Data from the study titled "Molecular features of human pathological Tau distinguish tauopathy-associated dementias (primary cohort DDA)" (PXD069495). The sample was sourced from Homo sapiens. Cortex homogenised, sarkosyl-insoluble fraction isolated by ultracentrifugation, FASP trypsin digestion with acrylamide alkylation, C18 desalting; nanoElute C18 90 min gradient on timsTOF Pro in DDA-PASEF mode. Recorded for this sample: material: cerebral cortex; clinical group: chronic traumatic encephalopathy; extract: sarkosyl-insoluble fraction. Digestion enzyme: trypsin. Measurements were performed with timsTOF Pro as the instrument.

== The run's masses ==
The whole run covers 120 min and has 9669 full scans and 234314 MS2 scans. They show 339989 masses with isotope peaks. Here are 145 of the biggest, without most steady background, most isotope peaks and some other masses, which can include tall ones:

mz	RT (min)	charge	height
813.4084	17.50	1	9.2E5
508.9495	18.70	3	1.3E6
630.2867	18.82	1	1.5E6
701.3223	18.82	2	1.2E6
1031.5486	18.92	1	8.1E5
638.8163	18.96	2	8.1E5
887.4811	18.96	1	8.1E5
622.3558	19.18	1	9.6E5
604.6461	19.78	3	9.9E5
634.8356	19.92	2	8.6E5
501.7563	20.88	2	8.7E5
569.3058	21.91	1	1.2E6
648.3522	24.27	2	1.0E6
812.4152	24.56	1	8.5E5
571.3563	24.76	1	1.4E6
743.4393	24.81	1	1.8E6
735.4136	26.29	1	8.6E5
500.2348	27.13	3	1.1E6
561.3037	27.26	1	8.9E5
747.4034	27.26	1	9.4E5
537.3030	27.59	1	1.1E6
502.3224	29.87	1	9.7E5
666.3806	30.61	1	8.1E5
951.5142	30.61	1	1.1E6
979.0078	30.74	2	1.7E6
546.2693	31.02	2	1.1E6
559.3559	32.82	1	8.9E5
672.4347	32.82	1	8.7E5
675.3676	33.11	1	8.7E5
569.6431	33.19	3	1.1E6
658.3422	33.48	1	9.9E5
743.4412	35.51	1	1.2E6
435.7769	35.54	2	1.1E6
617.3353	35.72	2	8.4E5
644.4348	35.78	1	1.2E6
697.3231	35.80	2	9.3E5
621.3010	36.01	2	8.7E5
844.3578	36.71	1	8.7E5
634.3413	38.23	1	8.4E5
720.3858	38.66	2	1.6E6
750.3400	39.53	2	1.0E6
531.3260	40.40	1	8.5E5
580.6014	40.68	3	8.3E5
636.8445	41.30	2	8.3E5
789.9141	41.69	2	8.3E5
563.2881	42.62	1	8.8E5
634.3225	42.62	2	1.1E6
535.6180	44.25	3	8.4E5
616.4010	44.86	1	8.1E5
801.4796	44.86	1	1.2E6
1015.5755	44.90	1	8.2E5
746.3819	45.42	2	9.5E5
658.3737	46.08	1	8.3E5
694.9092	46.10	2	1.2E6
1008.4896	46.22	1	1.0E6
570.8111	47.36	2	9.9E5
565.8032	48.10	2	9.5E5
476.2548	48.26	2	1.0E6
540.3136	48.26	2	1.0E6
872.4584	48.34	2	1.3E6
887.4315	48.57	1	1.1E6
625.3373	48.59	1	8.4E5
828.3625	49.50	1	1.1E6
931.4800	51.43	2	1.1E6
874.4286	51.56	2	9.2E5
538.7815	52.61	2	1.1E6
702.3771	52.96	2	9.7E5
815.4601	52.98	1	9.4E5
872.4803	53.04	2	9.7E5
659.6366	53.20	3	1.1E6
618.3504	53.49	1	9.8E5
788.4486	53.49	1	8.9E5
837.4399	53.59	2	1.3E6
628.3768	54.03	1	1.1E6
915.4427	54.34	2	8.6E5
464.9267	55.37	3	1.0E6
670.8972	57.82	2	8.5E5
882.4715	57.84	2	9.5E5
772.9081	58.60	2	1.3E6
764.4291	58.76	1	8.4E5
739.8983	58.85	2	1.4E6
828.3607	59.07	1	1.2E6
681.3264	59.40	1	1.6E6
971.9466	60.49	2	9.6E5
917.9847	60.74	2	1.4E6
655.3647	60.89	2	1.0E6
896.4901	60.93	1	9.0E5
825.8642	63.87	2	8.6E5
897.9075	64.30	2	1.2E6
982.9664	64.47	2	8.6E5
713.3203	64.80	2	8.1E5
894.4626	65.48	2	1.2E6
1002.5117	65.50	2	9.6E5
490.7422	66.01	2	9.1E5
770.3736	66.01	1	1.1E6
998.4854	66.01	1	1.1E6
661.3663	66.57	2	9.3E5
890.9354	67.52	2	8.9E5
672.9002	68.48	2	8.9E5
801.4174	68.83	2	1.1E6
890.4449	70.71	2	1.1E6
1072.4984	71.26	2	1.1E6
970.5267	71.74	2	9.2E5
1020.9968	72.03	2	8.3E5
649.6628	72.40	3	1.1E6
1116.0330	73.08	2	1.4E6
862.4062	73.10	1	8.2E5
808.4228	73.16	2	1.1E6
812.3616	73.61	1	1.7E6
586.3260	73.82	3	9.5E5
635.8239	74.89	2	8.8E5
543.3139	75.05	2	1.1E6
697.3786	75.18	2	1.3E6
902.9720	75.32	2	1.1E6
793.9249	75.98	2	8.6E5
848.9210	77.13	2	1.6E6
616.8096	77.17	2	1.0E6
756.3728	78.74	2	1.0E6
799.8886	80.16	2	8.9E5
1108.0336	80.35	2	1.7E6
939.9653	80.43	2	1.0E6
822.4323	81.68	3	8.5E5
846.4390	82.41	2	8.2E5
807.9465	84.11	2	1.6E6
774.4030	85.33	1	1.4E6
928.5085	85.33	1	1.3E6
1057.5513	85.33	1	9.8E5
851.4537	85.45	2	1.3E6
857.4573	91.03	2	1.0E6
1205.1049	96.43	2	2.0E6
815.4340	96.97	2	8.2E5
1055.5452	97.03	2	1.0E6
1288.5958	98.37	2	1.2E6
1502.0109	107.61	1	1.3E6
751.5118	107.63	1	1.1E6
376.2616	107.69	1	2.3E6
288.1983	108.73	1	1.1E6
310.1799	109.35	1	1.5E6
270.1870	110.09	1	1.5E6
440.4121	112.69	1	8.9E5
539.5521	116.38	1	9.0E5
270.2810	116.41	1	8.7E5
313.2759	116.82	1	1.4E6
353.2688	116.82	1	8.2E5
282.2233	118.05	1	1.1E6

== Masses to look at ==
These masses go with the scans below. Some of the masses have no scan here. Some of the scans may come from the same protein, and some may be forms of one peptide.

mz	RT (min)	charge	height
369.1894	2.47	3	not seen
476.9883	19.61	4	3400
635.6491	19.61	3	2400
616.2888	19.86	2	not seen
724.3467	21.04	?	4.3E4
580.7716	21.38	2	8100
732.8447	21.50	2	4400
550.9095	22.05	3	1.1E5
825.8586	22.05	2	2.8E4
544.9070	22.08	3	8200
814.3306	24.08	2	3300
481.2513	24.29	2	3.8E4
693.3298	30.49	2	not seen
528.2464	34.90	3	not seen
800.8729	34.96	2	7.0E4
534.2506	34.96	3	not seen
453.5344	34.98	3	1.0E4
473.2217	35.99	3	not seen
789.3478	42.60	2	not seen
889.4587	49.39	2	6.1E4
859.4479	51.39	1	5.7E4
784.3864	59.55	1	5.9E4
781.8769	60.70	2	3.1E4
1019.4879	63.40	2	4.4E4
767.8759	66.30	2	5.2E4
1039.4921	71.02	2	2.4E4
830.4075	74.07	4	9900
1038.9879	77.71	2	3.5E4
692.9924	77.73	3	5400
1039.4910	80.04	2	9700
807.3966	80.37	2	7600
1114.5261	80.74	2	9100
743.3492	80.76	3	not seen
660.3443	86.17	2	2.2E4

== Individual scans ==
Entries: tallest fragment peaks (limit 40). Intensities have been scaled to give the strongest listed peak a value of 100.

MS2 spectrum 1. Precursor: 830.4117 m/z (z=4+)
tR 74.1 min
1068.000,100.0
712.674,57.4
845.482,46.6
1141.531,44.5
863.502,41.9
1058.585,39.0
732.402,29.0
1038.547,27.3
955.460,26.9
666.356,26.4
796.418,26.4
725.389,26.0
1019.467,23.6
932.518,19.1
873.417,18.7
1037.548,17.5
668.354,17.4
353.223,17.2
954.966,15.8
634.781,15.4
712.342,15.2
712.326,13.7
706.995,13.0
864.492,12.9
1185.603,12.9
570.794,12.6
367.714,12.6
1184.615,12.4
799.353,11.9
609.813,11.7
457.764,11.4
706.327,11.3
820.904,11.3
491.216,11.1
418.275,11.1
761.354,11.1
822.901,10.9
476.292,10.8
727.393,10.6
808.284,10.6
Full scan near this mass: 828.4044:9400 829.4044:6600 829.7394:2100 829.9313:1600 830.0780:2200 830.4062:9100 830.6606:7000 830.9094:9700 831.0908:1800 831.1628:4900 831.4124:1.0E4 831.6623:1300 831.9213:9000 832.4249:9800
Sequences that fit:
#1 ITHSPLTIC[Propionamide]FPEYTGANKYDEAASYIQSK	good
From: Guanine nucleotide-binding protein G(i) subunit alpha-2 (GNAI2, P04899)
Marked peaks: 491.216 = int. PEYT, 712.342 = y19^3+, 725.389 = y6, 732.402 = b7-18, 761.354 = y20^3+, 796.418 = y7, 822.901 = y15^2+, 845.482 = b8-18, 863.502 = b8, 873.417 = y16^2+, 954.966 = y17^2+, 955.460 = y17^2+ isotope, 1019.467 = y18^2+, 1037.548 = b9, 1068.000 = y19^2+, 1141.531 = y20^2+, 1184.615 = b10

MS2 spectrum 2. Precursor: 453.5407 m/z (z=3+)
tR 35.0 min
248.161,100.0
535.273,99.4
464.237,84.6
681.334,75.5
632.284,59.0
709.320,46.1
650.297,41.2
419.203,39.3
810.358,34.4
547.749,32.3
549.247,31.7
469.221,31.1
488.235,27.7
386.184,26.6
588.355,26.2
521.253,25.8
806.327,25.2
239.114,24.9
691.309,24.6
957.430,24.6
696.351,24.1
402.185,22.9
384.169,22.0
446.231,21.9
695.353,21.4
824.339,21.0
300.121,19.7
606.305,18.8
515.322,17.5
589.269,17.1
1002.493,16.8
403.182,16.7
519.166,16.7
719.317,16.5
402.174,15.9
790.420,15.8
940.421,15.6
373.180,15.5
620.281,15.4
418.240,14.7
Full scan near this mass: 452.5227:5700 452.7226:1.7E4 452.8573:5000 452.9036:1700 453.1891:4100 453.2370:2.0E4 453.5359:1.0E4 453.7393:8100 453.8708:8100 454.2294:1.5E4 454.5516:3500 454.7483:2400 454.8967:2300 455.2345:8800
Sequences that fit:
#1 YTHFTC[Propionamide]ATDTK	firm
From: Guanine nucleotide-binding protein G(i) subunit alpha-2 (GNAI2, P04899) (or a close relative)
Marked peaks: 239.114 = int. TH, 248.161 = y2, 384.169 = b3-18, 386.184 = int. THF, 402.174 = b3, 446.231 = y4-18, 464.237 = y4, 521.253 = a4, 535.273 = y5, 547.749 = y9^2+, 549.247 = b4, 589.269 = y10-18^2+, 632.284 = b5-18, 650.297 = b5, 691.309 = y6-18, 709.320 = y6, 806.327 = b6-18, 810.358 = y7, 824.339 = b6, 940.421 = y8-17, 957.430 = y8

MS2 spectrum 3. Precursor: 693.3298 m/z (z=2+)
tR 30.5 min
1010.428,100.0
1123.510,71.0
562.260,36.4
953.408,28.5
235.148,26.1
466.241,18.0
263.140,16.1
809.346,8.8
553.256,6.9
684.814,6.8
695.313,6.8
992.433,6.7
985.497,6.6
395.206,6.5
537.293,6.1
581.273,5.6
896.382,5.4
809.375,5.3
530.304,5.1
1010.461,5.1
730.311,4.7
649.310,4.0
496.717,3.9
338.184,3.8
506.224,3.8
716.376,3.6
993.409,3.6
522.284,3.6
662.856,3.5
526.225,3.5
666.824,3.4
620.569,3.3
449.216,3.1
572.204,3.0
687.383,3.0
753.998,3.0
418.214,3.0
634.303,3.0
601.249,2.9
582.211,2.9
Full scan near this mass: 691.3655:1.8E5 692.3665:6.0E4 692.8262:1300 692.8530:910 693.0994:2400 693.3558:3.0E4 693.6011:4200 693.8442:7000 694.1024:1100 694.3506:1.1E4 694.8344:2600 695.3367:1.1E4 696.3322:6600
Sequences that fit:
#1 YVIGGSNNDAGYR	firm
From: Kelch-like protein 22 (KLHL22, Q53GT1)
Marked peaks: 235.148 = a2, 263.140 = b2, 338.184 = y2, 395.206 = y3, 449.216 = y4-17, 466.241 = y4, 496.717 = y10-18^2+, 553.256 = y11-18^2+, 562.260 = y11^2+, 581.273 = y5, 684.814 = precursor-17^2+, 695.313 = y6, 809.346 = y7, 896.382 = y8, 953.408 = y9, 992.433 = y10-18, 993.409 = y10-17, 1010.428 = y10, 1123.510 = y11

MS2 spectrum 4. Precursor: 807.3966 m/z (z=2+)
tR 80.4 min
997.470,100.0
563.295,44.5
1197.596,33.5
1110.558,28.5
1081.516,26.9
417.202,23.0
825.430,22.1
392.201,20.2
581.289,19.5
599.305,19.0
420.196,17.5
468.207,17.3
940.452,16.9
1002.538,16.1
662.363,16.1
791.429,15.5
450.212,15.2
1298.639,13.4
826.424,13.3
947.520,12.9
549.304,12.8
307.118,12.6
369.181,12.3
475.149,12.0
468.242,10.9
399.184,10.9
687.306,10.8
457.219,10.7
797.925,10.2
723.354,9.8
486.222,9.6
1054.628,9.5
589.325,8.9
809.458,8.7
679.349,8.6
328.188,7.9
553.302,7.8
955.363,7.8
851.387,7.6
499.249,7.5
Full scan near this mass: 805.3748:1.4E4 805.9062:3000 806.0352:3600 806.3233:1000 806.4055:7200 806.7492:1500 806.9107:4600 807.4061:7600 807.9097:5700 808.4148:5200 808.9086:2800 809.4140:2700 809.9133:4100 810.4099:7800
Sequences that fit:
#1 DSLTSLGDYVLTC[Propionamide]R	firm
From: SH2 domain-containing protein 3C (SH2D3C, Q8N5H7)
Marked peaks: 399.184 = b4-18, 417.202 = b4, 450.212 = y3, 486.222 = b5-18, 499.249 = y8^2+, 563.295 = y4, 599.305 = y10^2+, 662.363 = y5, 825.430 = y6, 940.452 = y7, 997.470 = y8, 1110.558 = y9, 1197.596 = y10, 1298.639 = y11

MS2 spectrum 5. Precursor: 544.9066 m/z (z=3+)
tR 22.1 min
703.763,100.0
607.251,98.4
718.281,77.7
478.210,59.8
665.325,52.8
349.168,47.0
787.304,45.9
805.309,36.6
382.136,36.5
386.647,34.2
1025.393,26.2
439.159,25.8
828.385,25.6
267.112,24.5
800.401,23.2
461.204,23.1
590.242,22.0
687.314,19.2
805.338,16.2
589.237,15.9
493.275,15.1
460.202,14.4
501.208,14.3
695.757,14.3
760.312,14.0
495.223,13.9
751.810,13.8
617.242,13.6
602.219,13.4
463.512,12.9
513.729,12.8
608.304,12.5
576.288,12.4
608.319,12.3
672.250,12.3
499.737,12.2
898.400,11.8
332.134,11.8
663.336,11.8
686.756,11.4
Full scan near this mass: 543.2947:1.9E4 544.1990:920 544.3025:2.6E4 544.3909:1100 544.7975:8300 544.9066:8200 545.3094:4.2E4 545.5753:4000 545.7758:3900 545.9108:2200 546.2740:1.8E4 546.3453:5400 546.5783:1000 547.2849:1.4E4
Sequences that fit:
#1 IIHEDGYSE[Dehydrated]EEC[Propionamide]R	fair
#2 IIHEDGYS[Dehydrated]EEEC[Propionamide]R	speculative
From: Guanine nucleotide-binding protein G(i) subunit alpha-2 (GNAI2, P04899)
Marked peaks (top candidate): 332.134 = y2-17, 349.168 = y2, 382.136 = int. HED, 439.159 = int. HEDG, 460.202 = y3-18, 478.210 = y3, 493.275 = b4, 495.223 = int. IHED, 513.729 = b9^2+, 589.237 = y4-18, 607.251 = y4, 608.304 = b5, 665.325 = b6, 703.763 = y11^2+, 718.281 = y5, 751.810 = y12-17^2+, 760.312 = y12^2+, 787.304 = y6-18, 805.309 = y6, 828.385 = b7, 1025.393 = y8

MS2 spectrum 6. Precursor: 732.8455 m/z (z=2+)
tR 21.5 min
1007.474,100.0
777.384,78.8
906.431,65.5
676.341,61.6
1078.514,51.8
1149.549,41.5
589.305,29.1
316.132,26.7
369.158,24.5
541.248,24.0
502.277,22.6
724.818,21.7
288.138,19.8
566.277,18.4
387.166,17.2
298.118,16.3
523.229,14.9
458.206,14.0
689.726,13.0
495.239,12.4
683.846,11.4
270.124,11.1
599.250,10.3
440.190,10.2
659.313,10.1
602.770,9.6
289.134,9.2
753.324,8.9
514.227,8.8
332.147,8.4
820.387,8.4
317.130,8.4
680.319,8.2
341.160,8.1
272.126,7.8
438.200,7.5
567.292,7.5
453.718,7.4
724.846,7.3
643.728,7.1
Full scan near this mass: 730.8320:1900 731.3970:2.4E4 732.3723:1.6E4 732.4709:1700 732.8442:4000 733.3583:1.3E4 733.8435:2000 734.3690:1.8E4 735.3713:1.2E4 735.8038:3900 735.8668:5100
Sequences that fit:
#1 EWAATETSSQQAR	firm
From: SH2 domain-containing protein 3C (SH2D3C, Q8N5H7)
Marked peaks: 288.138 = a2, 298.118 = b2-18, 316.132 = b2, 332.147 = int. TET, 369.158 = b3-18, 387.166 = b3, 440.190 = b4-18, 453.718 = y8^2+, 458.206 = b4, 495.239 = y9-18^2+, 502.277 = y4, 541.248 = b5-18, 566.277 = y11-18^2+, 589.305 = y5, 659.313 = y6-17, 676.341 = y6, 777.384 = y7, 906.431 = y8, 1007.474 = y9, 1078.514 = y10, 1149.549 = y11

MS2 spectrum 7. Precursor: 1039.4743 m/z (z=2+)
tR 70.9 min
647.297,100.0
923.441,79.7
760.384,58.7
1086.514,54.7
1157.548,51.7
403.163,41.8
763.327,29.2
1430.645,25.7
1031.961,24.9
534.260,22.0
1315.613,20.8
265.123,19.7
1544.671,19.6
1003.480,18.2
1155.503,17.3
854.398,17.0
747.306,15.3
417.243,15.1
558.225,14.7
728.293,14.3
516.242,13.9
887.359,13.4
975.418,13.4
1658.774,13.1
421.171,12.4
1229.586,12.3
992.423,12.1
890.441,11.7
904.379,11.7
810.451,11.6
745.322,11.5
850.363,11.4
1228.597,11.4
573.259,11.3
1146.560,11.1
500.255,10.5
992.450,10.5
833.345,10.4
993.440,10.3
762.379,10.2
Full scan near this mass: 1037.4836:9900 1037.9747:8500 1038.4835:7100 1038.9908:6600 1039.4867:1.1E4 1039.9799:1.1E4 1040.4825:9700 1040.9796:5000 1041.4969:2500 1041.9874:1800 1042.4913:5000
Sequences that fit:
#1 EYQLNDSAAYYLN[Deamidated]DLER	good
From: Guanine nucleotide-binding protein G(i) subunit alpha-2 (GNAI2, P04899)
Marked peaks: 265.123 = a2, 403.163 = b3-18, 417.243 = y3, 421.171 = b3, 516.242 = b4-18, 534.260 = b4, 647.297 = y5, 745.322 = b6-18, 760.384 = y6, 763.327 = b6, 833.345 = b7-17, 850.363 = b7, 904.379 = b8-17, 923.441 = y7, 975.418 = b9-17, 992.423 = b9, 1086.514 = y8, 1155.503 = b10, 1157.548 = y9, 1228.597 = y10, 1315.613 = y11, 1430.645 = y12, 1544.671 = y13

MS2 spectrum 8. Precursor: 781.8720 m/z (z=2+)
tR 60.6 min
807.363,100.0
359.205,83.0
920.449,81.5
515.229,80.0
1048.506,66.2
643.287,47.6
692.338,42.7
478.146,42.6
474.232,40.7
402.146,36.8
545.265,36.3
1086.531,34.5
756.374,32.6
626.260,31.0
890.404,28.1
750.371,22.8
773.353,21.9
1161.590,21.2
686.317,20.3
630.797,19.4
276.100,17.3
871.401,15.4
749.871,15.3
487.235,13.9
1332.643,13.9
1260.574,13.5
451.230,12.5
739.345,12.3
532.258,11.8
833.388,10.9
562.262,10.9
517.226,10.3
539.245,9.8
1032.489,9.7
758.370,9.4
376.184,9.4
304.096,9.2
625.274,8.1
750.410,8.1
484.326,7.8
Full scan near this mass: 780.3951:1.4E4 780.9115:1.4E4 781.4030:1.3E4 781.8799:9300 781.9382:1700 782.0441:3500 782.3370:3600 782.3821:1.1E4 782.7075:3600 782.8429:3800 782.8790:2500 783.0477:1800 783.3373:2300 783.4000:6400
Sequences that fit:
#1 [Formyl]-AMGNLQIDFADPSR	fair
From: Guanine nucleotide-binding protein G(i) subunit alpha-2 (GNAI2, P04899), if the peptide is right
Marked peaks: 359.205 = y3, 376.184 = int. IDF, 402.146 = b4, 474.232 = y4, 487.235 = a5, 515.229 = b5, 545.265 = y5, 625.274 = b6-18, 626.260 = b6-17, 643.287 = b6, 692.338 = y6, 739.345 = b7-17, 756.374 = b7, 773.353 = precursor-17^2+, 807.363 = y7, 871.401 = b8, 920.449 = y8, 1048.506 = y9, 1161.590 = y10, 1332.643 = y12

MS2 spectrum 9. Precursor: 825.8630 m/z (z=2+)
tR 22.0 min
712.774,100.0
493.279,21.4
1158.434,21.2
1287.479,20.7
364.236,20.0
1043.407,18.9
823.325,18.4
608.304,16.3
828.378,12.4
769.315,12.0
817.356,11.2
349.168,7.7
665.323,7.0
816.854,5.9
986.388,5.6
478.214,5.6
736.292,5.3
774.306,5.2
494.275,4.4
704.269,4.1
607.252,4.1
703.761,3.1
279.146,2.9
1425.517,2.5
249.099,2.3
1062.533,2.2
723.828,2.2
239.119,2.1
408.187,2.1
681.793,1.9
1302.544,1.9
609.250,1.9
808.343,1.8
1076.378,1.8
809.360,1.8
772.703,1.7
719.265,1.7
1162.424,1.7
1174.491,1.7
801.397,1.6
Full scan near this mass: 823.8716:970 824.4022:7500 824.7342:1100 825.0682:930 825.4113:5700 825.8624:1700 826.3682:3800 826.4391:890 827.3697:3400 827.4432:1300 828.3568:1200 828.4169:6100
Sequences that fit:
#1 IIHEDGYSEEEC[Propionamide]R	firm
From: Guanine nucleotide-binding protein G(i) subunit alpha-2 (GNAI2, P04899)
Marked peaks: 349.168 = y2, 364.236 = b3, 478.214 = y3, 493.279 = b4, 607.252 = y4, 608.304 = b5, 665.323 = b6, 703.761 = y11-18^2+, 704.269 = y11-17^2+, 712.774 = y11^2+, 719.265 = y5-17, 736.292 = y5, 769.315 = y12^2+, 816.854 = precursor-18^2+, 817.356 = precursor-17^2+, 823.325 = y6, 828.378 = b7, 986.388 = y7, 1043.407 = y8, 1158.434 = y9, 1287.479 = y10, 1302.544 = b11

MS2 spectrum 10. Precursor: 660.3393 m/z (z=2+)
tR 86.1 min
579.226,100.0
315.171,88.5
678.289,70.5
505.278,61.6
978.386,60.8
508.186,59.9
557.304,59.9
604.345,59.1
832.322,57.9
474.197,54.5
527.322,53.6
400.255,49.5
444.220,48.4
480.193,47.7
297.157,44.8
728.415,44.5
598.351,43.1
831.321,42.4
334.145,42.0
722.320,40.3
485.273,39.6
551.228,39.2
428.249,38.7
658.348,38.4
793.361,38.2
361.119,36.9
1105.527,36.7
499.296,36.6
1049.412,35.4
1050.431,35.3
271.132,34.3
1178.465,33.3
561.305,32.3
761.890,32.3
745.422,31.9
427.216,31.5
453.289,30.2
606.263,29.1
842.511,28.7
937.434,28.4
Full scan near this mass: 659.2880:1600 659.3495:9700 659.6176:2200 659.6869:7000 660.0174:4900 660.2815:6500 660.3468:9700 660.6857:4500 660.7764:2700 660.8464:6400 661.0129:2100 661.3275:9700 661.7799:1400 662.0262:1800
Sequences that fit:
#1 GGSLIVAFEGC[Propionamide]PV	firm
From: Destrin (DSTN, P60981)
Marked peaks: 297.157 = b4-18, 315.171 = b4, 361.119 = int. EGC[Propionamide], 400.255 = a5, 428.249 = b5, 508.186 = int. FEGC[Propionamide], 527.322 = b6, 598.351 = b7, 722.320 = y6, 745.422 = b8, 793.361 = y7, 1105.527 = b11

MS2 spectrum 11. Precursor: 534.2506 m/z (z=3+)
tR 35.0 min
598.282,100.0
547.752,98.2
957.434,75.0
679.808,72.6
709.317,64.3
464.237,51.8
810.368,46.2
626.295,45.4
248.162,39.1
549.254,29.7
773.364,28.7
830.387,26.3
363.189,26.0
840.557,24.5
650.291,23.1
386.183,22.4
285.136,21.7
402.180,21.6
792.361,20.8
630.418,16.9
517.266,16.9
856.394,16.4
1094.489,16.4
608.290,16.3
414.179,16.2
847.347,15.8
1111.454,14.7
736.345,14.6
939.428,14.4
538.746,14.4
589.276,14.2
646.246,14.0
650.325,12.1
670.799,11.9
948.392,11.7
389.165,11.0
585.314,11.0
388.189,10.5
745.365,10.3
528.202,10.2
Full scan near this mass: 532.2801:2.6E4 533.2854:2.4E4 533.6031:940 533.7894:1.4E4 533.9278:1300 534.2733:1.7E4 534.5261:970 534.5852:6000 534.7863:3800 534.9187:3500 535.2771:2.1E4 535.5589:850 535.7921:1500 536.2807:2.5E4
Against scan 2, the neutral mass is about 242.13 Da heavier. Shared peaks include scan 2's y2, y4, y6, y7, y8 and y9^2+.
Sequences that fit:
#1 EIYTHFTC[Propionamide]ATDTK	firm
From: Guanine nucleotide-binding protein G(i) subunit alpha-2 (GNAI2, P04899) (or a close relative)
Marked peaks: 248.162 = y2, 285.136 = int. HF, 363.189 = y3, 386.183 = int. THF, 388.189 = b3-18, 389.165 = int. ATDT, 402.180 = int. YTH, 464.237 = y4, 517.266 = y5-18, 538.746 = y9-18^2+, 547.752 = y9^2+, 589.276 = y10-18^2+, 598.282 = y10^2+, 626.295 = b5-18, 670.799 = y11-18^2+, 679.808 = y11^2+, 709.317 = y6, 736.345 = y12^2+, 773.364 = b6-18, 792.361 = y7-18, 810.368 = y7, 939.428 = y8-18, 957.434 = y8, 1094.489 = y9

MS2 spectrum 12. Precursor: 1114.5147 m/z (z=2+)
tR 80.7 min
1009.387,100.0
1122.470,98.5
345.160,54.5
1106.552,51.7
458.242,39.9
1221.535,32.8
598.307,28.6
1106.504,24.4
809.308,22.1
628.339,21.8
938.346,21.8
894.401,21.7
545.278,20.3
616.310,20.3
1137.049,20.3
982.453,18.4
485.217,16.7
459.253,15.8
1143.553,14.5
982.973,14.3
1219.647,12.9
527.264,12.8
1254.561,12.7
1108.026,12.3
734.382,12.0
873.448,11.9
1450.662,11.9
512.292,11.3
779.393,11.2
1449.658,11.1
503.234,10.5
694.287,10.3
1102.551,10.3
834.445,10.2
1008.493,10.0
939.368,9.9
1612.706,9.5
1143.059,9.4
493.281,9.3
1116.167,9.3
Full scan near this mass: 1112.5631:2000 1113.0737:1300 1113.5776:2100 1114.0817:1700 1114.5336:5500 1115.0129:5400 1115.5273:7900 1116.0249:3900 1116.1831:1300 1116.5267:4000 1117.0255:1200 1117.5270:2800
Sequences that fit:
#1 C[Propionamide]VALSAYDLVLAEDEEM[Oxidation]NR	firm
From: Guanine nucleotide-binding protein G(i) subunit alpha-2 (GNAI2, P04899)
Marked peaks: 345.160 = b3, 458.242 = b4, 527.264 = b5-18, 545.278 = b5, 598.307 = b6-18, 616.310 = b6, 694.287 = y5, 809.308 = y6, 894.401 = b8, 938.346 = y7, 1009.387 = y8, 1106.552 = b10, 1122.470 = y9, 1219.647 = b11, 1221.535 = y10, 1449.658 = y12, 1450.662 = y12 isotope, 1612.706 = y13

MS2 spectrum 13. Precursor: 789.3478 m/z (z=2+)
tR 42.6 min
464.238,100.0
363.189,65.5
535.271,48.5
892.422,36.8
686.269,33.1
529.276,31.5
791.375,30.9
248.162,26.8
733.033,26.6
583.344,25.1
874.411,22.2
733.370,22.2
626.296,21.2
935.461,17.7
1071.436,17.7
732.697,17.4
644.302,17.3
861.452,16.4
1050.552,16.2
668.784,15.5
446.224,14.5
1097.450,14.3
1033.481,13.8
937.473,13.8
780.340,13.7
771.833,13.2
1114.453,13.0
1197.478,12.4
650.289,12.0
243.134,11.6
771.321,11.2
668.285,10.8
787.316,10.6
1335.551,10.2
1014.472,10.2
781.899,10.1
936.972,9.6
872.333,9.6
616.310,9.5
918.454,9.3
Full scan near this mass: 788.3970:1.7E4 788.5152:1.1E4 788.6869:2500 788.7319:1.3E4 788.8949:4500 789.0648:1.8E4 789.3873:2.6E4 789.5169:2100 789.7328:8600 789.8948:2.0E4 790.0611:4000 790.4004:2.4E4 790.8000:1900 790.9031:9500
Relative to scan 11, this peptide measures about 23.05 Da lighter. Shared peaks include scan 11's y2, y3 and y4. Shifted by that mass, divided by the ion's charge: that scan's y6 to 686.269, y7 to 787.316, y9 to 1071.436, y11^2+ to 668.285.
Sequences that fit:
#1 EIYTHFTC[Trioxidation]ATDTK	good
From: Guanine nucleotide-binding protein G(i) subunit alpha-2 (GNAI2, P04899) (or a close relative)
Marked peaks: 243.134 = b2, 248.162 = y2, 363.189 = y3, 446.224 = y4-18, 464.238 = y4, 535.271 = y5, 616.310 = a5, 626.296 = b5-18, 644.302 = b5, 668.285 = y11^2+, 668.784 = y11^2+ isotope, 686.269 = y6, 780.340 = precursor-18^2+, 787.316 = y7, 791.375 = b6, 874.411 = b7-18, 892.422 = b7, 1071.436 = y9, 1114.453 = b9, 1197.478 = b10-18, 1335.551 = y11

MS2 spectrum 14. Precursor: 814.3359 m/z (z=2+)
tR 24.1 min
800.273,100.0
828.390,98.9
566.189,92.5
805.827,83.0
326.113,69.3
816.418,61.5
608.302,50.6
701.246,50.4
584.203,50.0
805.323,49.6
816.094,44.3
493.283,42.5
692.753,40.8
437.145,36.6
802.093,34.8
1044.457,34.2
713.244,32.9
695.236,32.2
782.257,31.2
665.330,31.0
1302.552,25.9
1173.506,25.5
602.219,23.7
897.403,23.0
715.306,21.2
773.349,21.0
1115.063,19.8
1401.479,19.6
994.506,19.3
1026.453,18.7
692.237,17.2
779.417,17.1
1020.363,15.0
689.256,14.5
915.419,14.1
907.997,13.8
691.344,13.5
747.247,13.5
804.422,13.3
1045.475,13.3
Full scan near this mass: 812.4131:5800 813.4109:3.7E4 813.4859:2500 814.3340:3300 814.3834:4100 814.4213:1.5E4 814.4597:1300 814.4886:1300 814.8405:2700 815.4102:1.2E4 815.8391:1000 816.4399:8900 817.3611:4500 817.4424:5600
Compared with scan 9, the neutral mass is about 23.05 Da lighter. The peaks in common include scan 9's b4, b5, b6, b7 and b11. Shifted by that mass: that scan's y2 to 326.113, y4 to 584.203, y5 to 713.244, y6 to 800.273, y8 to 1020.363.
Sequences that fit:
#1 IIHEDGYSEEEC[Trioxidation]R	good
From: Guanine nucleotide-binding protein G(i) subunit alpha-2 (GNAI2, P04899)
Marked peaks: 326.113 = y2, 437.145 = y3-18, 493.283 = b4, 566.189 = y4-18, 584.203 = y4, 608.302 = b5, 665.330 = b6, 692.237 = y11-18^2+, 695.236 = y5-18, 701.246 = y11^2+, 713.244 = y5, 782.257 = y6-18, 800.273 = y6, 805.323 = precursor-18^2+, 805.827 = precursor-17^2+, 828.390 = b7, 897.403 = b8-18, 915.419 = b8, 1020.363 = y8, 1026.453 = b9-18, 1044.457 = b9, 1173.506 = b10, 1302.552 = b11, 1401.479 = y11

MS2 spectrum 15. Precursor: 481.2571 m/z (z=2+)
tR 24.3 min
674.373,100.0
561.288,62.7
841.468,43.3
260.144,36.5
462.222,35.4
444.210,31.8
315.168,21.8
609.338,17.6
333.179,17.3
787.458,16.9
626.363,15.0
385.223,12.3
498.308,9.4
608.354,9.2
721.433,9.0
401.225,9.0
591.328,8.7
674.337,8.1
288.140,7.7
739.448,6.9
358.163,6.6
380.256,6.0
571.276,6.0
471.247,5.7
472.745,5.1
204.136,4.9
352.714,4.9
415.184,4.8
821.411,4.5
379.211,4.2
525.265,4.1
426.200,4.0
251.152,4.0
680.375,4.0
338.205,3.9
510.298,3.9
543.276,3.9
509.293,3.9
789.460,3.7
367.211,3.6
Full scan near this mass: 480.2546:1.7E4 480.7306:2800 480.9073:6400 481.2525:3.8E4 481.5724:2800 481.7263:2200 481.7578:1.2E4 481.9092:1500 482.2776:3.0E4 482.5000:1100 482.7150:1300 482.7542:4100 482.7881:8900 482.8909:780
Sequences that fit:
#1 C[Propionamide]IIVEEGK	firm
From: Destrin (DSTN, P60981)
Marked peaks: 204.136 = y2, 260.144 = a2, 288.140 = b2, 315.168 = y3-18, 333.179 = y3, 358.163 = int. VEE, 385.223 = y7-18^2+, 401.225 = b3, 415.184 = int. VEEG, 444.210 = y4-18, 462.222 = y4, 471.247 = int. IVEE, 472.745 = precursor-17^2+, 543.276 = y5-18, 561.288 = y5, 674.373 = y6, 787.458 = y7

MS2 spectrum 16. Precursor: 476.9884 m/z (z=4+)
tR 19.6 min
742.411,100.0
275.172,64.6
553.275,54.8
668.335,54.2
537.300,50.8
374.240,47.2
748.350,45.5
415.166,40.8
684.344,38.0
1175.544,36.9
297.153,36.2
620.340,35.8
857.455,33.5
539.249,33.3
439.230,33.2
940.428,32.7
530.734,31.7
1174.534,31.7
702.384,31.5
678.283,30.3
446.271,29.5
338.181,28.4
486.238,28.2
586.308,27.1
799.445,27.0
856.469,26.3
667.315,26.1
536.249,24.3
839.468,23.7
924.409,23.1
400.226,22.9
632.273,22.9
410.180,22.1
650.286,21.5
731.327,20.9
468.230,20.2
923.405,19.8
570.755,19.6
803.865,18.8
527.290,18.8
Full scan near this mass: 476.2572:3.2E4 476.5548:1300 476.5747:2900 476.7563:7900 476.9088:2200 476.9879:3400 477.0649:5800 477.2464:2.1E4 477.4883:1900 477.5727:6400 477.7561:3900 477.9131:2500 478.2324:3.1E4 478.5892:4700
Sequences that fit:
#1 LPAQPSHPHC[Propionamide]VNNTYR	firm
From: Kelch-like protein 22 (KLHL22, Q53GT1)
Marked peaks: 297.153 = int. PAQ, 338.181 = y2, 439.230 = y3, 530.734 = y8-17^2+, 536.249 = y4-17, 539.249 = y8^2+, 553.275 = y4, 650.286 = y5-17, 667.315 = y5, 748.350 = y12^2+, 803.865 = y13-17^2+, 923.405 = y7-17, 924.409 = y7-17 isotope, 940.428 = y7, 1174.534 = y9, 1175.544 = y9 isotope

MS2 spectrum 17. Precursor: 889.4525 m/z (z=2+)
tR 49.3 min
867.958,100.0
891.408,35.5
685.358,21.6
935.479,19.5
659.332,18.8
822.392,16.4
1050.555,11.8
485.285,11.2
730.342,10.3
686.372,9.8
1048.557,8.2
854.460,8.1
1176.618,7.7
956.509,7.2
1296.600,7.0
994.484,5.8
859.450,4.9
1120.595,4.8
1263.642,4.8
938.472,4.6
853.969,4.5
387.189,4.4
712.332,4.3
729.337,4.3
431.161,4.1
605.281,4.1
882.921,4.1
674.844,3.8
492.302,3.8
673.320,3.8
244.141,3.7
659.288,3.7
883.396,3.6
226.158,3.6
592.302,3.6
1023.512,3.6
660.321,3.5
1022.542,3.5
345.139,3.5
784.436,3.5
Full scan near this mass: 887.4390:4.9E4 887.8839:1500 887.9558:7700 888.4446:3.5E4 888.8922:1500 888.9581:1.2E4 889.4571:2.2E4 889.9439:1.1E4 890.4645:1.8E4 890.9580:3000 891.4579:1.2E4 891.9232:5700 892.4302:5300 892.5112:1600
Sequences that fit:
#1 AVSEQSGAIIYC[Propionamide]PVNR	firm
From: SH2 domain-containing protein 3C (SH2D3C, Q8N5H7)
Marked peaks: 345.139 = int. SEQ, 387.189 = b4, 485.285 = y4, 659.288 = b7, 659.332 = y5, 712.332 = b8-18, 730.342 = b8, 822.392 = y6, 935.479 = y7, 956.509 = b10, 1048.557 = y8, 1176.618 = y10, 1263.642 = y11

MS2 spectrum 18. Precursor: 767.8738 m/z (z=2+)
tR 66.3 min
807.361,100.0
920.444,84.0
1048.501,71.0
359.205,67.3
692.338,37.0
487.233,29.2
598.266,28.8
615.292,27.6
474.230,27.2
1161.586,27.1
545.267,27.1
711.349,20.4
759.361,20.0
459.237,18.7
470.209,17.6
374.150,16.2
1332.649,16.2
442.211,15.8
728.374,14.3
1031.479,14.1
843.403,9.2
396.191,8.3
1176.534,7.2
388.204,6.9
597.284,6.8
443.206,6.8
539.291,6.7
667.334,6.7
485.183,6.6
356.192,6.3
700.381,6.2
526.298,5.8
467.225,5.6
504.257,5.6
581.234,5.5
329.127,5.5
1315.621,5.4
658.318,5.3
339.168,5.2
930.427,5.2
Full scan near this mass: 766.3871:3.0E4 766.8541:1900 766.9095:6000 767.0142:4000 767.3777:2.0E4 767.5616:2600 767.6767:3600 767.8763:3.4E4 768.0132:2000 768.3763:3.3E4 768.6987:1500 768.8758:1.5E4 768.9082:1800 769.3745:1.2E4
Sequences that fit:
#1 AMGNLQIDFADPSR	firm
From: Guanine nucleotide-binding protein G(i) subunit alpha-2 (GNAI2, P04899)
Marked peaks: 356.192 = int. NLQ, 359.205 = y3, 374.150 = b4, 459.237 = a5, 470.209 = b5-17, 474.230 = y4, 487.233 = b5, 545.267 = y5, 597.284 = b6-18, 598.266 = b6-17, 615.292 = b6, 658.318 = y12-17^2+, 692.338 = y6, 700.381 = a7, 711.349 = b7-17, 728.374 = b7, 759.361 = precursor-17^2+, 807.361 = y7, 843.403 = b8, 920.444 = y8, 1031.479 = y9-17, 1048.501 = y9, 1161.586 = y10, 1176.534 = b11, 1315.621 = y12-17, 1332.649 = y12

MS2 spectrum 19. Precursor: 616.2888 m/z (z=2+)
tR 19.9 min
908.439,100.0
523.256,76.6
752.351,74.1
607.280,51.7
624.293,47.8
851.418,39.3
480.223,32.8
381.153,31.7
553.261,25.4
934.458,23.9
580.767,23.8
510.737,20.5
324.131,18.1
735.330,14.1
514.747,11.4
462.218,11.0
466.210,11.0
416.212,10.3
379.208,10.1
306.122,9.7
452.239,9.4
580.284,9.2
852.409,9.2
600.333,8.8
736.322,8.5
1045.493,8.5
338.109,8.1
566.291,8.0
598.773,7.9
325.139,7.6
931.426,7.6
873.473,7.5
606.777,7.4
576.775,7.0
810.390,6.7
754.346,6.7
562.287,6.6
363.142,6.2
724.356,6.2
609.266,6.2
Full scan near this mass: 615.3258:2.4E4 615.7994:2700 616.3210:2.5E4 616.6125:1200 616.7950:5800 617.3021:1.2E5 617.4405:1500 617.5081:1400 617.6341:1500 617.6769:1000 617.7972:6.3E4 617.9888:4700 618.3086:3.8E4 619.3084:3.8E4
Sequences that fit:
#1 ADHGVQAC[Propionamide]FGR	firm
From: Guanine nucleotide-binding protein G(i) subunit alpha-2 (GNAI2, P04899)
Marked peaks: 306.122 = b3-18, 324.131 = b3, 363.142 = b4-18, 379.208 = y3, 381.153 = b4, 480.223 = b5, 514.747 = y9-17^2+, 523.256 = y9^2+, 553.261 = y4, 580.767 = y10^2+, 607.280 = precursor-18^2+, 624.293 = y5, 735.330 = y6-17, 752.351 = y6, 851.418 = y7, 908.439 = y8, 1045.493 = y9

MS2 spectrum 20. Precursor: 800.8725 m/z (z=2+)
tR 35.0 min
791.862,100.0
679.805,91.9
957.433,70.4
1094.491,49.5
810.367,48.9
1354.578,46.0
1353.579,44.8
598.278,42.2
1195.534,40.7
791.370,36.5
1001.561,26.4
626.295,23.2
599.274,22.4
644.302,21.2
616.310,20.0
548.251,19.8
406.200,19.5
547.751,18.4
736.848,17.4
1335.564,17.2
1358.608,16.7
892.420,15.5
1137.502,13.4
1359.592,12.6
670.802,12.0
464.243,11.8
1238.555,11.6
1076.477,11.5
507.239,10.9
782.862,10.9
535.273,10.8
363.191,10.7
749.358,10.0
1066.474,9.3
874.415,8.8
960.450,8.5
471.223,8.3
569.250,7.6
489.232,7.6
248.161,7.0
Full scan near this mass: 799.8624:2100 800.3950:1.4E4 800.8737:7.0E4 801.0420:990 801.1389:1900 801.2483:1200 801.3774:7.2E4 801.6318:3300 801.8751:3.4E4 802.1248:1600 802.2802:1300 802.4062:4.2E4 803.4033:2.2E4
The same neutral mass as scan 11, at another charge and at about the same time. The peaks in common include that scan's y3, y4, y7, y8, y9, y9^2+, y10^2+ and y11^2+.
Sequences that fit:
#1 EIYTHFTC[Propionamide]ATDTK	firm
From: Guanine nucleotide-binding protein G(i) subunit alpha-2 (GNAI2, P04899) (or a close relative)
Marked peaks: 248.161 = y2, 363.191 = y3, 406.200 = b3, 464.243 = y4, 489.232 = b4-18, 507.239 = b4, 535.273 = y5, 547.751 = y9^2+, 548.251 = y9^2+ isotope, 569.250 = b9^2+, 598.278 = y10^2+, 616.310 = a5, 626.295 = b5-18, 644.302 = b5, 670.802 = y11-18^2+, 679.805 = y11^2+, 791.370 = b6, 791.862 = precursor-18^2+, 810.367 = y7, 874.415 = b7-18, 892.420 = b7, 957.433 = y8, 1066.474 = b8, 1076.477 = y9-18, 1094.491 = y9, 1137.502 = b9, 1195.534 = y10, 1238.555 = b10, 1335.564 = b11-18, 1353.579 = b11, 1354.578 = b11 isotope, 1358.608 = y11

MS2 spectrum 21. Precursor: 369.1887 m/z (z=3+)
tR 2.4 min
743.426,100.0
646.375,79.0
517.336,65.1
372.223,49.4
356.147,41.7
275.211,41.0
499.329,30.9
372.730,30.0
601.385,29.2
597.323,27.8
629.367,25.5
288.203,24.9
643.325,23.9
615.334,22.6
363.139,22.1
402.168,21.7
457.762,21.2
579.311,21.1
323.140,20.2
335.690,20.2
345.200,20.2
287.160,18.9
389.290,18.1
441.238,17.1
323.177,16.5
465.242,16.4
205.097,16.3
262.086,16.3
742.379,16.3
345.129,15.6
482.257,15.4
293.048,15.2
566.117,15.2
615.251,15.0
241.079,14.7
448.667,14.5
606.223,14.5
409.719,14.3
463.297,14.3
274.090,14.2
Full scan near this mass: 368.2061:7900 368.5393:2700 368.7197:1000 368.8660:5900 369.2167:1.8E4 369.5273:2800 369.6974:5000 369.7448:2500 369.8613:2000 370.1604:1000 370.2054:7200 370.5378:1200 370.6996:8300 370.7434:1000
Sequences that fit:
#1 C[Propionamide]STPEEIKK	firm
From: Destrin (DSTN, P60981)
Marked peaks: 262.086 = b2, 275.211 = y2, 345.129 = b3-18, 356.147 = int. PEE, 363.139 = b3, 372.223 = y6^2+, 499.329 = y4-18, 517.336 = y4, 597.323 = int. PEEIK, 646.375 = y5, 743.426 = y6

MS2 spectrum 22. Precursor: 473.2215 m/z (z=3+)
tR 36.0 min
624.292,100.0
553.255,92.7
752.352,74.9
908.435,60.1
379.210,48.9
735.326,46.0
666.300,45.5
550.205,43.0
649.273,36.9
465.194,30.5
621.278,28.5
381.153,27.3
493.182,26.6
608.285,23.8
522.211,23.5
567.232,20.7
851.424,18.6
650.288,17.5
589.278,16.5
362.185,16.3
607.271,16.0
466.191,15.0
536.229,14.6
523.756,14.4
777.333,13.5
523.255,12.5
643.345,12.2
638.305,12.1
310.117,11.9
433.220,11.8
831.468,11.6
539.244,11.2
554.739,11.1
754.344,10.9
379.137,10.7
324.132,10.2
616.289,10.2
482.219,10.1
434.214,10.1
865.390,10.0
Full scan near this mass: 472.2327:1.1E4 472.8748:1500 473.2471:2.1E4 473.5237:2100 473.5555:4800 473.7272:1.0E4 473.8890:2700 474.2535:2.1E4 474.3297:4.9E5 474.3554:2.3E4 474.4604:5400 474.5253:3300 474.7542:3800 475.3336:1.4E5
Against scan 19, the neutral mass is about 186.08 Da heavier. Recurring here: scan 19's y3, y4, y5, y6, y7, y8 and y9^2+. Moved by the same mass: that scan's b4 to 567.232 (b5 here), b5 to 666.300 (b6 here).
Sequences that fit:
#1 WADHGVQAC[Propionamide]FGR	firm
From: Guanine nucleotide-binding protein G(i) subunit alpha-2 (GNAI2, P04899)
Marked peaks: 310.117 = int. DHG, 324.132 = int. ADH, 362.185 = y3-17, 379.210 = y3, 381.153 = int. ADHG, 523.255 = y9^2+, 523.756 = y9^2+ isotope, 536.229 = y4-17, 553.255 = y4, 567.232 = b5, 607.271 = y5-17, 616.289 = y11^2+, 624.292 = y5, 638.305 = a6, 666.300 = b6, 735.326 = y6-17, 752.352 = y6, 777.333 = b7-17, 851.424 = y7, 865.390 = b8, 908.435 = y8

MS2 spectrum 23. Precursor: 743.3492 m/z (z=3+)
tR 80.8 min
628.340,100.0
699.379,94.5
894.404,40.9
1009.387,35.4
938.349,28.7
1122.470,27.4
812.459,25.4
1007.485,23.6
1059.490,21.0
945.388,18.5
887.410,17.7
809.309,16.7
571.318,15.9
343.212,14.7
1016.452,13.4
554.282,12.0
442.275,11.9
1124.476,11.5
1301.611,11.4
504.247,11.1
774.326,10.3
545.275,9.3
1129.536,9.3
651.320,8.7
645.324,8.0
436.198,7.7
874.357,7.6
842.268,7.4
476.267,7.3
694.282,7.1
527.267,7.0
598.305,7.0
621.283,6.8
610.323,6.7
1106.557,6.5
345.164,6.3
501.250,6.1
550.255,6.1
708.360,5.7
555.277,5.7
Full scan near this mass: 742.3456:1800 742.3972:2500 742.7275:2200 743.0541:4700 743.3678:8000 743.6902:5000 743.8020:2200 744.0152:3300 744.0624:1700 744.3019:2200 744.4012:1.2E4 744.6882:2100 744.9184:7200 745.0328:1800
Same neutral mass as scan 12, at another charge and at about the same time. Shared peaks include that scan's b5, b8, b10, y5, y6, y7, y8 and y9.
Sequences that fit:
#1 C[Propionamide]VALSAYDLVLAEDEEM[Oxidation]NR	firm
From: Guanine nucleotide-binding protein G(i) subunit alpha-2 (GNAI2, P04899)
Marked peaks: 345.164 = b3, 436.198 = y3, 527.267 = b5-18, 545.275 = b5, 598.305 = b6-18, 694.282 = y5, 809.309 = y6, 874.357 = y7-64, 894.404 = b8, 938.349 = y7, 945.388 = y8-64, 1007.485 = b9, 1009.387 = y8, 1106.557 = b10, 1122.470 = y9

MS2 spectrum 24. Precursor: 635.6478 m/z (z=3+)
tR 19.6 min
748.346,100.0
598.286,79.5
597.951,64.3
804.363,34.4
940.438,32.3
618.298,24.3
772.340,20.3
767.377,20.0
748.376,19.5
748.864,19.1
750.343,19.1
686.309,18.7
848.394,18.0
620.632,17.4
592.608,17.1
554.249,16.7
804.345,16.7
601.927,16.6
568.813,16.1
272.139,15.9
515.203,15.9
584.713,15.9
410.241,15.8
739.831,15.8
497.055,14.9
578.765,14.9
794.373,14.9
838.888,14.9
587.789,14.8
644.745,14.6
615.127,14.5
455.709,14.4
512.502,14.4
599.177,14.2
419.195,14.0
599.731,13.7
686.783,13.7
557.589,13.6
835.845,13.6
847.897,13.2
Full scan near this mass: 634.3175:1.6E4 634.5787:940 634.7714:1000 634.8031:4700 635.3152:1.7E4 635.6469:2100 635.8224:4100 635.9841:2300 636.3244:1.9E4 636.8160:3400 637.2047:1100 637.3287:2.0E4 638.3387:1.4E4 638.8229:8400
Sequences that fit:
#1 LPAQPSHPHC[Propionamide]VNNTYR	tentative
From: Kelch-like protein 22 (KLHL22, Q53GT1), if the peptide is right
Marked peaks: 410.241 = b4, 578.765 = y9-18^2+, 597.951 = y15^3+, 598.286 = y15^3+ isotope, 618.298 = int. PAQPSH, 739.831 = y12-17^2+, 748.346 = y12^2+, 748.376 = y6-18, 838.888 = y14-18^2+, 847.897 = y14^2+, 848.394 = y14^2+ isotope, 940.438 = y7

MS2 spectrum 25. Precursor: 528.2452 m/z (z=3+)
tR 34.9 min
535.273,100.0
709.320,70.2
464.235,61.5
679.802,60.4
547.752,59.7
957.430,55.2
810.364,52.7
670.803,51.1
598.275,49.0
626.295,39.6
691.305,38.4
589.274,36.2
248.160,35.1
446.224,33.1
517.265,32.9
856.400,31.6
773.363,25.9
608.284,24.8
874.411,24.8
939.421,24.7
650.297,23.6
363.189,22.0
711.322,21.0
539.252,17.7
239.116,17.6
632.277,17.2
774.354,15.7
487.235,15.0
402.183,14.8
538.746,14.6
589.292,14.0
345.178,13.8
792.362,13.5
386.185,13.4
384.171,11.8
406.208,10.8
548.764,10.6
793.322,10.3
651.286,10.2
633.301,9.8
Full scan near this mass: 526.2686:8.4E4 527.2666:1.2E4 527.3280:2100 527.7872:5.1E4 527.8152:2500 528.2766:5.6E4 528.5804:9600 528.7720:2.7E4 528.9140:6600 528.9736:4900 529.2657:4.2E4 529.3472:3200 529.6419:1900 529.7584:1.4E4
Relative to scan 11, the neutral mass is about 18.02 Da lighter. The peaks in common include scan 11's y3, y4, y6, y7, y8, y9^2+, y10^2+ and y11^2+.
Sequences that fit:
#1 [Glu->pyro-Glu]-EIYTHFTC[Propionamide]ATDTK	fair
From: Guanine nucleotide-binding protein G(i) subunit alpha-2 (GNAI2, P04899) (or a close relative), if the peptide is right
Marked peaks: 239.116 = int. TH, 248.160 = y2, 345.178 = y3-18, 363.189 = y3, 386.185 = int. THF, 446.224 = y4-18, 464.235 = y4, 517.265 = y5-18, 535.273 = y5, 538.746 = y9-18^2+, 539.252 = y9-18^2+ isotope, 547.752 = y9^2+, 589.274 = y10-18^2+, 598.275 = y10^2+, 608.284 = b5-18, 626.295 = b5, 670.803 = y11-18^2+, 679.802 = y11^2+, 691.305 = y6-18, 709.320 = y6, 773.363 = b6, 792.362 = y7-18, 810.364 = y7, 856.400 = b7-18, 874.411 = b7, 939.421 = y8-18, 957.430 = y8

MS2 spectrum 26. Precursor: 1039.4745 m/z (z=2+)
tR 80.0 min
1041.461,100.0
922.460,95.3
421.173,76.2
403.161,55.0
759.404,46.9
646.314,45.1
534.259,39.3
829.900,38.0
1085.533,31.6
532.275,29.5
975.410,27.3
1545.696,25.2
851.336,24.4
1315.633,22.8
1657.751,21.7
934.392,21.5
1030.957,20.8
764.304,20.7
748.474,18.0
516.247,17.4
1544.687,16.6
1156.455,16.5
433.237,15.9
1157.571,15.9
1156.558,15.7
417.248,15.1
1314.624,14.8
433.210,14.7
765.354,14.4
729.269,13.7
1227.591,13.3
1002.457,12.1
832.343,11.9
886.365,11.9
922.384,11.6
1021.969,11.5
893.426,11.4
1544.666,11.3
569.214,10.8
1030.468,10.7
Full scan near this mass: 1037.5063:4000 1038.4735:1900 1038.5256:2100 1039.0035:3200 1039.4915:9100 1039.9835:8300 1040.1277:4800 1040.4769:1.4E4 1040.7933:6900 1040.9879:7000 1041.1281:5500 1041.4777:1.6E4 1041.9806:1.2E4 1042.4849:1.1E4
The same precursor as scan 7, but 9 min later. A modification may sit on another residue here, which would move the fragments between the two sites. The peaks in common include that scan's b3, b4, y3 and y13.
Sequences that fit:
#1 EYQLN[Deamidated]DSAAYYLNDLER	good
From: Guanine nucleotide-binding protein G(i) subunit alpha-2 (GNAI2, P04899)
Marked peaks: 403.161 = b3-18, 417.248 = y3, 421.173 = b3, 516.247 = b4-18, 532.275 = y4, 534.259 = b4, 646.314 = y5, 759.404 = y6, 764.304 = b6, 851.336 = b7, 893.426 = y15^2+, 922.384 = b8, 922.460 = y7, 975.410 = b9-18, 1030.468 = precursor-18^2+, 1030.957 = precursor-17^2+, 1085.533 = y8, 1156.558 = y9, 1157.571 = y9 isotope, 1227.591 = y10, 1314.624 = y11, 1315.633 = y11 isotope, 1544.687 = y13, 1545.696 = y13 isotope, 1657.751 = y14

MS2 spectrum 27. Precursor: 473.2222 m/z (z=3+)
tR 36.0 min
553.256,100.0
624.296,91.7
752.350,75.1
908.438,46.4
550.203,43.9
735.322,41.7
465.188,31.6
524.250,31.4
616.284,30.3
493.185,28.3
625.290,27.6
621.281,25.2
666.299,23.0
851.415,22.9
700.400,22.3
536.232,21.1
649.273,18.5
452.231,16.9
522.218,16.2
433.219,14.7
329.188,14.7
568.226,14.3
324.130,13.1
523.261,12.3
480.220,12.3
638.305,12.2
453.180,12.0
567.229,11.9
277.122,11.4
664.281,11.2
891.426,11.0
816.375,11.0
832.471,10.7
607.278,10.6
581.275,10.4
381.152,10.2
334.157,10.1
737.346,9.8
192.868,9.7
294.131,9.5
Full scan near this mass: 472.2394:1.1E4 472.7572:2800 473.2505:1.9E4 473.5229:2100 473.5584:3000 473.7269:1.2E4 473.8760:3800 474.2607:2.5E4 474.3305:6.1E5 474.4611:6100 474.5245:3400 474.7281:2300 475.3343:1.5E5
The same precursor as scan 22 and at about the same time. Shared peaks include that scan's b6, y4, y5, y6, y7, y8, y9^2+ and y11^2+.
Sequences that fit:
#1 WADHGVQAC[Propionamide]FGR	firm
From: Guanine nucleotide-binding protein G(i) subunit alpha-2 (GNAI2, P04899)
Marked peaks: 324.130 = int. ADH, 381.152 = int. ADHG, 523.261 = y9^2+, 536.232 = y4-17, 553.256 = y4, 567.229 = b5, 607.278 = y11-18^2+, 616.284 = y11^2+, 624.296 = y5, 638.305 = a6, 666.299 = b6, 735.322 = y6-17, 752.350 = y6, 851.415 = y7, 891.426 = y8-17, 908.438 = y8

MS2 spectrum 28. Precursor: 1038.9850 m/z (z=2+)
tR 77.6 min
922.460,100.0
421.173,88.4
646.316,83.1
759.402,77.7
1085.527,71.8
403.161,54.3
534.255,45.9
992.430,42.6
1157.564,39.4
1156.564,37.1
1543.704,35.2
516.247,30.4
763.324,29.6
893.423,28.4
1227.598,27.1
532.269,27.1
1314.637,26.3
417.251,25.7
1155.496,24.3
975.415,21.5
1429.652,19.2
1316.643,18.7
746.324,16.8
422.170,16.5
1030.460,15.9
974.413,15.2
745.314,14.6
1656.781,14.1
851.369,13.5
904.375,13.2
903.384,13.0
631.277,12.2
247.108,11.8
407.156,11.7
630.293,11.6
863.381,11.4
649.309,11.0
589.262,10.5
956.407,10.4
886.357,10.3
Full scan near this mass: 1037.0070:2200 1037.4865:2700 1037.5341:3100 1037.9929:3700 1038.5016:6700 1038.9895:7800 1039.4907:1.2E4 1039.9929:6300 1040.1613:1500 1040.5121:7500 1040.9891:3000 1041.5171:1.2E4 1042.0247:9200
Against scan 7, the neutral mass is about 0.98 Da lighter. Recurring here: that scan's b3, b4, b6, b9, b10 and y3. Moved by the same mass: scan 7's y5 to 646.316, y6 to 759.402, y7 to 922.460, y8 to 1085.527, y9 to 1156.564.
Sequences that fit:
#1 EYQLNDSAAYYLNDLER	firm
From: Guanine nucleotide-binding protein G(i) subunit alpha-2 (GNAI2, P04899)
Marked peaks: 403.161 = b3-18, 417.251 = y3, 421.173 = b3, 516.247 = b4-18, 532.269 = y4, 534.255 = b4, 630.293 = b5-18, 631.277 = b5-17, 646.316 = y5, 649.309 = y11-17^2+, 745.314 = b6-18, 759.402 = y6, 763.324 = b6, 903.384 = b8-18, 904.375 = b8-17, 922.460 = y7, 974.413 = b9-18, 975.415 = b9-17, 992.430 = b9, 1030.460 = precursor-17^2+, 1085.527 = y8, 1155.496 = b10, 1156.564 = y9, 1157.564 = y9 isotope, 1227.598 = y10, 1314.637 = y11, 1429.652 = y12, 1543.704 = y13, 1656.781 = y14

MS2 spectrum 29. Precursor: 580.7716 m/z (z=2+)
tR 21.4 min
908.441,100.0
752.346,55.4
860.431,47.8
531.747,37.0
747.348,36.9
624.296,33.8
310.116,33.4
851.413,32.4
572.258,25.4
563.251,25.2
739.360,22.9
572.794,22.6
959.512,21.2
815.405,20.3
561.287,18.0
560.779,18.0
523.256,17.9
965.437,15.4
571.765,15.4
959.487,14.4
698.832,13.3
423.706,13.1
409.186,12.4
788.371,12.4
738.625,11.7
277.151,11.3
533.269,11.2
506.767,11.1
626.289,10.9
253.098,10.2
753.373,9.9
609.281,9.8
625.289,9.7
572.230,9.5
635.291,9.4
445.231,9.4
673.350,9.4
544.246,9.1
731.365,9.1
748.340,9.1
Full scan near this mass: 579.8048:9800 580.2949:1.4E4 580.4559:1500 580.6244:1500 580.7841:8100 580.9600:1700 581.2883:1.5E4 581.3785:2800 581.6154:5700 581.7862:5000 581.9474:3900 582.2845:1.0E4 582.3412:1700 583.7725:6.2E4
Relative to scan 19, this peptide measures about 71.03 Da lighter. The peaks in common include scan 19's y5, y6, y7, y8 and y9^2+. Moved by the same mass: scan 19's b4 to 310.116 (b3 here), b5 to 409.186 (b4 here).
Sequences that fit:
#1 DHGVQAC[Propionamide]FGR	firm
From: Guanine nucleotide-binding protein G(i) subunit alpha-2 (GNAI2, P04899)
Marked peaks: 310.116 = b3, 409.186 = b4, 523.256 = y9^2+, 571.765 = precursor-18^2+, 572.258 = precursor-17^2+, 624.296 = y5, 752.346 = y6, 851.413 = y7, 908.441 = y8

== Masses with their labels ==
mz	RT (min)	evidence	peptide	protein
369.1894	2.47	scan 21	C[Propionamide]STPEEIKK	DSTN
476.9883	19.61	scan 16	LPAQPSHPHC[Propionamide]VNNTYR	KLHL22
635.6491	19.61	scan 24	LPAQPSHPHC[Propionamide]VNNTYR (uncertain)	KLHL22, if the peptide is right
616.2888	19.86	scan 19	ADHGVQAC[Propionamide]FGR	GNAI2
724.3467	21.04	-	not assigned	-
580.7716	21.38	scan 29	DHGVQAC[Propionamide]FGR	GNAI2
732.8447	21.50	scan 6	EWAATETSSQQAR	SH2D3C
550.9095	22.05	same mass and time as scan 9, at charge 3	IIHEDGYSEEEC[Propionamide]R	GNAI2
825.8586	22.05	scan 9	IIHEDGYSEEEC[Propionamide]R	GNAI2
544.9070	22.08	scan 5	IIHEDGYSE[Dehydrated]EEC[Propionamide]R (site uncertain)	GNAI2
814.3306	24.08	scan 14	IIHEDGYSEEEC[Trioxidation]R	GNAI2
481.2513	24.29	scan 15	C[Propionamide]IIVEEGK	DSTN
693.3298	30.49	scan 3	YVIGGSNNDAGYR	KLHL22
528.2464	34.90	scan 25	[Glu->pyro-Glu]-EIYTHFTC[Propionamide]ATDTK (uncertain)	GNAI2 (or a close relative), if the peptide is right
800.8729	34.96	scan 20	EIYTHFTC[Propionamide]ATDTK	GNAI2 (or a close relative)
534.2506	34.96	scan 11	EIYTHFTC[Propionamide]ATDTK	GNAI2 (or a close relative)
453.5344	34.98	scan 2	YTHFTC[Propionamide]ATDTK	GNAI2 (or a close relative)
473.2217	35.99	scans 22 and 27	WADHGVQAC[Propionamide]FGR	GNAI2
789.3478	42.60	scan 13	EIYTHFTC[Trioxidation]ATDTK	GNAI2 (or a close relative)
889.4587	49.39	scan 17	AVSEQSGAIIYC[Propionamide]PVNR	SH2D3C
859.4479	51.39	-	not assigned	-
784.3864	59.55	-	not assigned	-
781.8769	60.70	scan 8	[Formyl]-AMGNLQIDFADPSR (uncertain)	GNAI2, if the peptide is right
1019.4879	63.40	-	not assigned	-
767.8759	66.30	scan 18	AMGNLQIDFADPSR	GNAI2
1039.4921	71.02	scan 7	EYQLNDSAAYYLN[Deamidated]DLER	GNAI2
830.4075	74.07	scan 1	ITHSPLTIC[Propionamide]FPEYTGANKYDEAASYIQSK	GNAI2
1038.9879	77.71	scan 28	EYQLNDSAAYYLNDLER	GNAI2
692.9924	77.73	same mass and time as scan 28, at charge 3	EYQLNDSAAYYLNDLER	GNAI2
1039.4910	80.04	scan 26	EYQLN[Deamidated]DSAAYYLNDLER	GNAI2
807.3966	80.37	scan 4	DSLTSLGDYVLTC[Propionamide]R	SH2D3C
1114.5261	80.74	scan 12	C[Propionamide]VALSAYDLVLAEDEEM[Oxidation]NR	GNAI2
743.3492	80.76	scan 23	C[Propionamide]VALSAYDLVLAEDEEM[Oxidation]NR	GNAI2
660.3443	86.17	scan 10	GGSLIVAFEGC[Propionamide]PV	DSTN

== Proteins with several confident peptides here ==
- Scans 1, 2, 5, 7, 9, 11, 12, 13, 14, 18, 19, 20, 22, 23, 26, 27, 28 and 29: 10 peptides of Guanine nucleotide-binding protein G(i) subunit alpha-2 (GNAI2, P04899). These scans cover residues 55-67, 87-100, 132-143, 146-162, 225-243, 279-307 and 319-331 of its 355 residues. 2 of the peptides could also come from a close relative. Scans 8 and 25 may belong here too.
- Scans 3 and 16: 2 peptides of Kelch-like protein 22 (KLHL22, Q53GT1). These scans cover residues 13-28 and 496-508 of its 634 residues. Scan 24 may belong here too.
- Scans 4, 6 and 17: 3 peptides of SH2 domain-containing protein 3C (SH2D3C, Q8N5H7). These scans cover residues 244-257, 306-321 and 507-519 of its 860 residues.
- Scans 10, 15 and 21: 3 peptides of Destrin (DSTN, P60981). These scans cover residues 23-31, 46-53 and 153-165 of its 165 residues.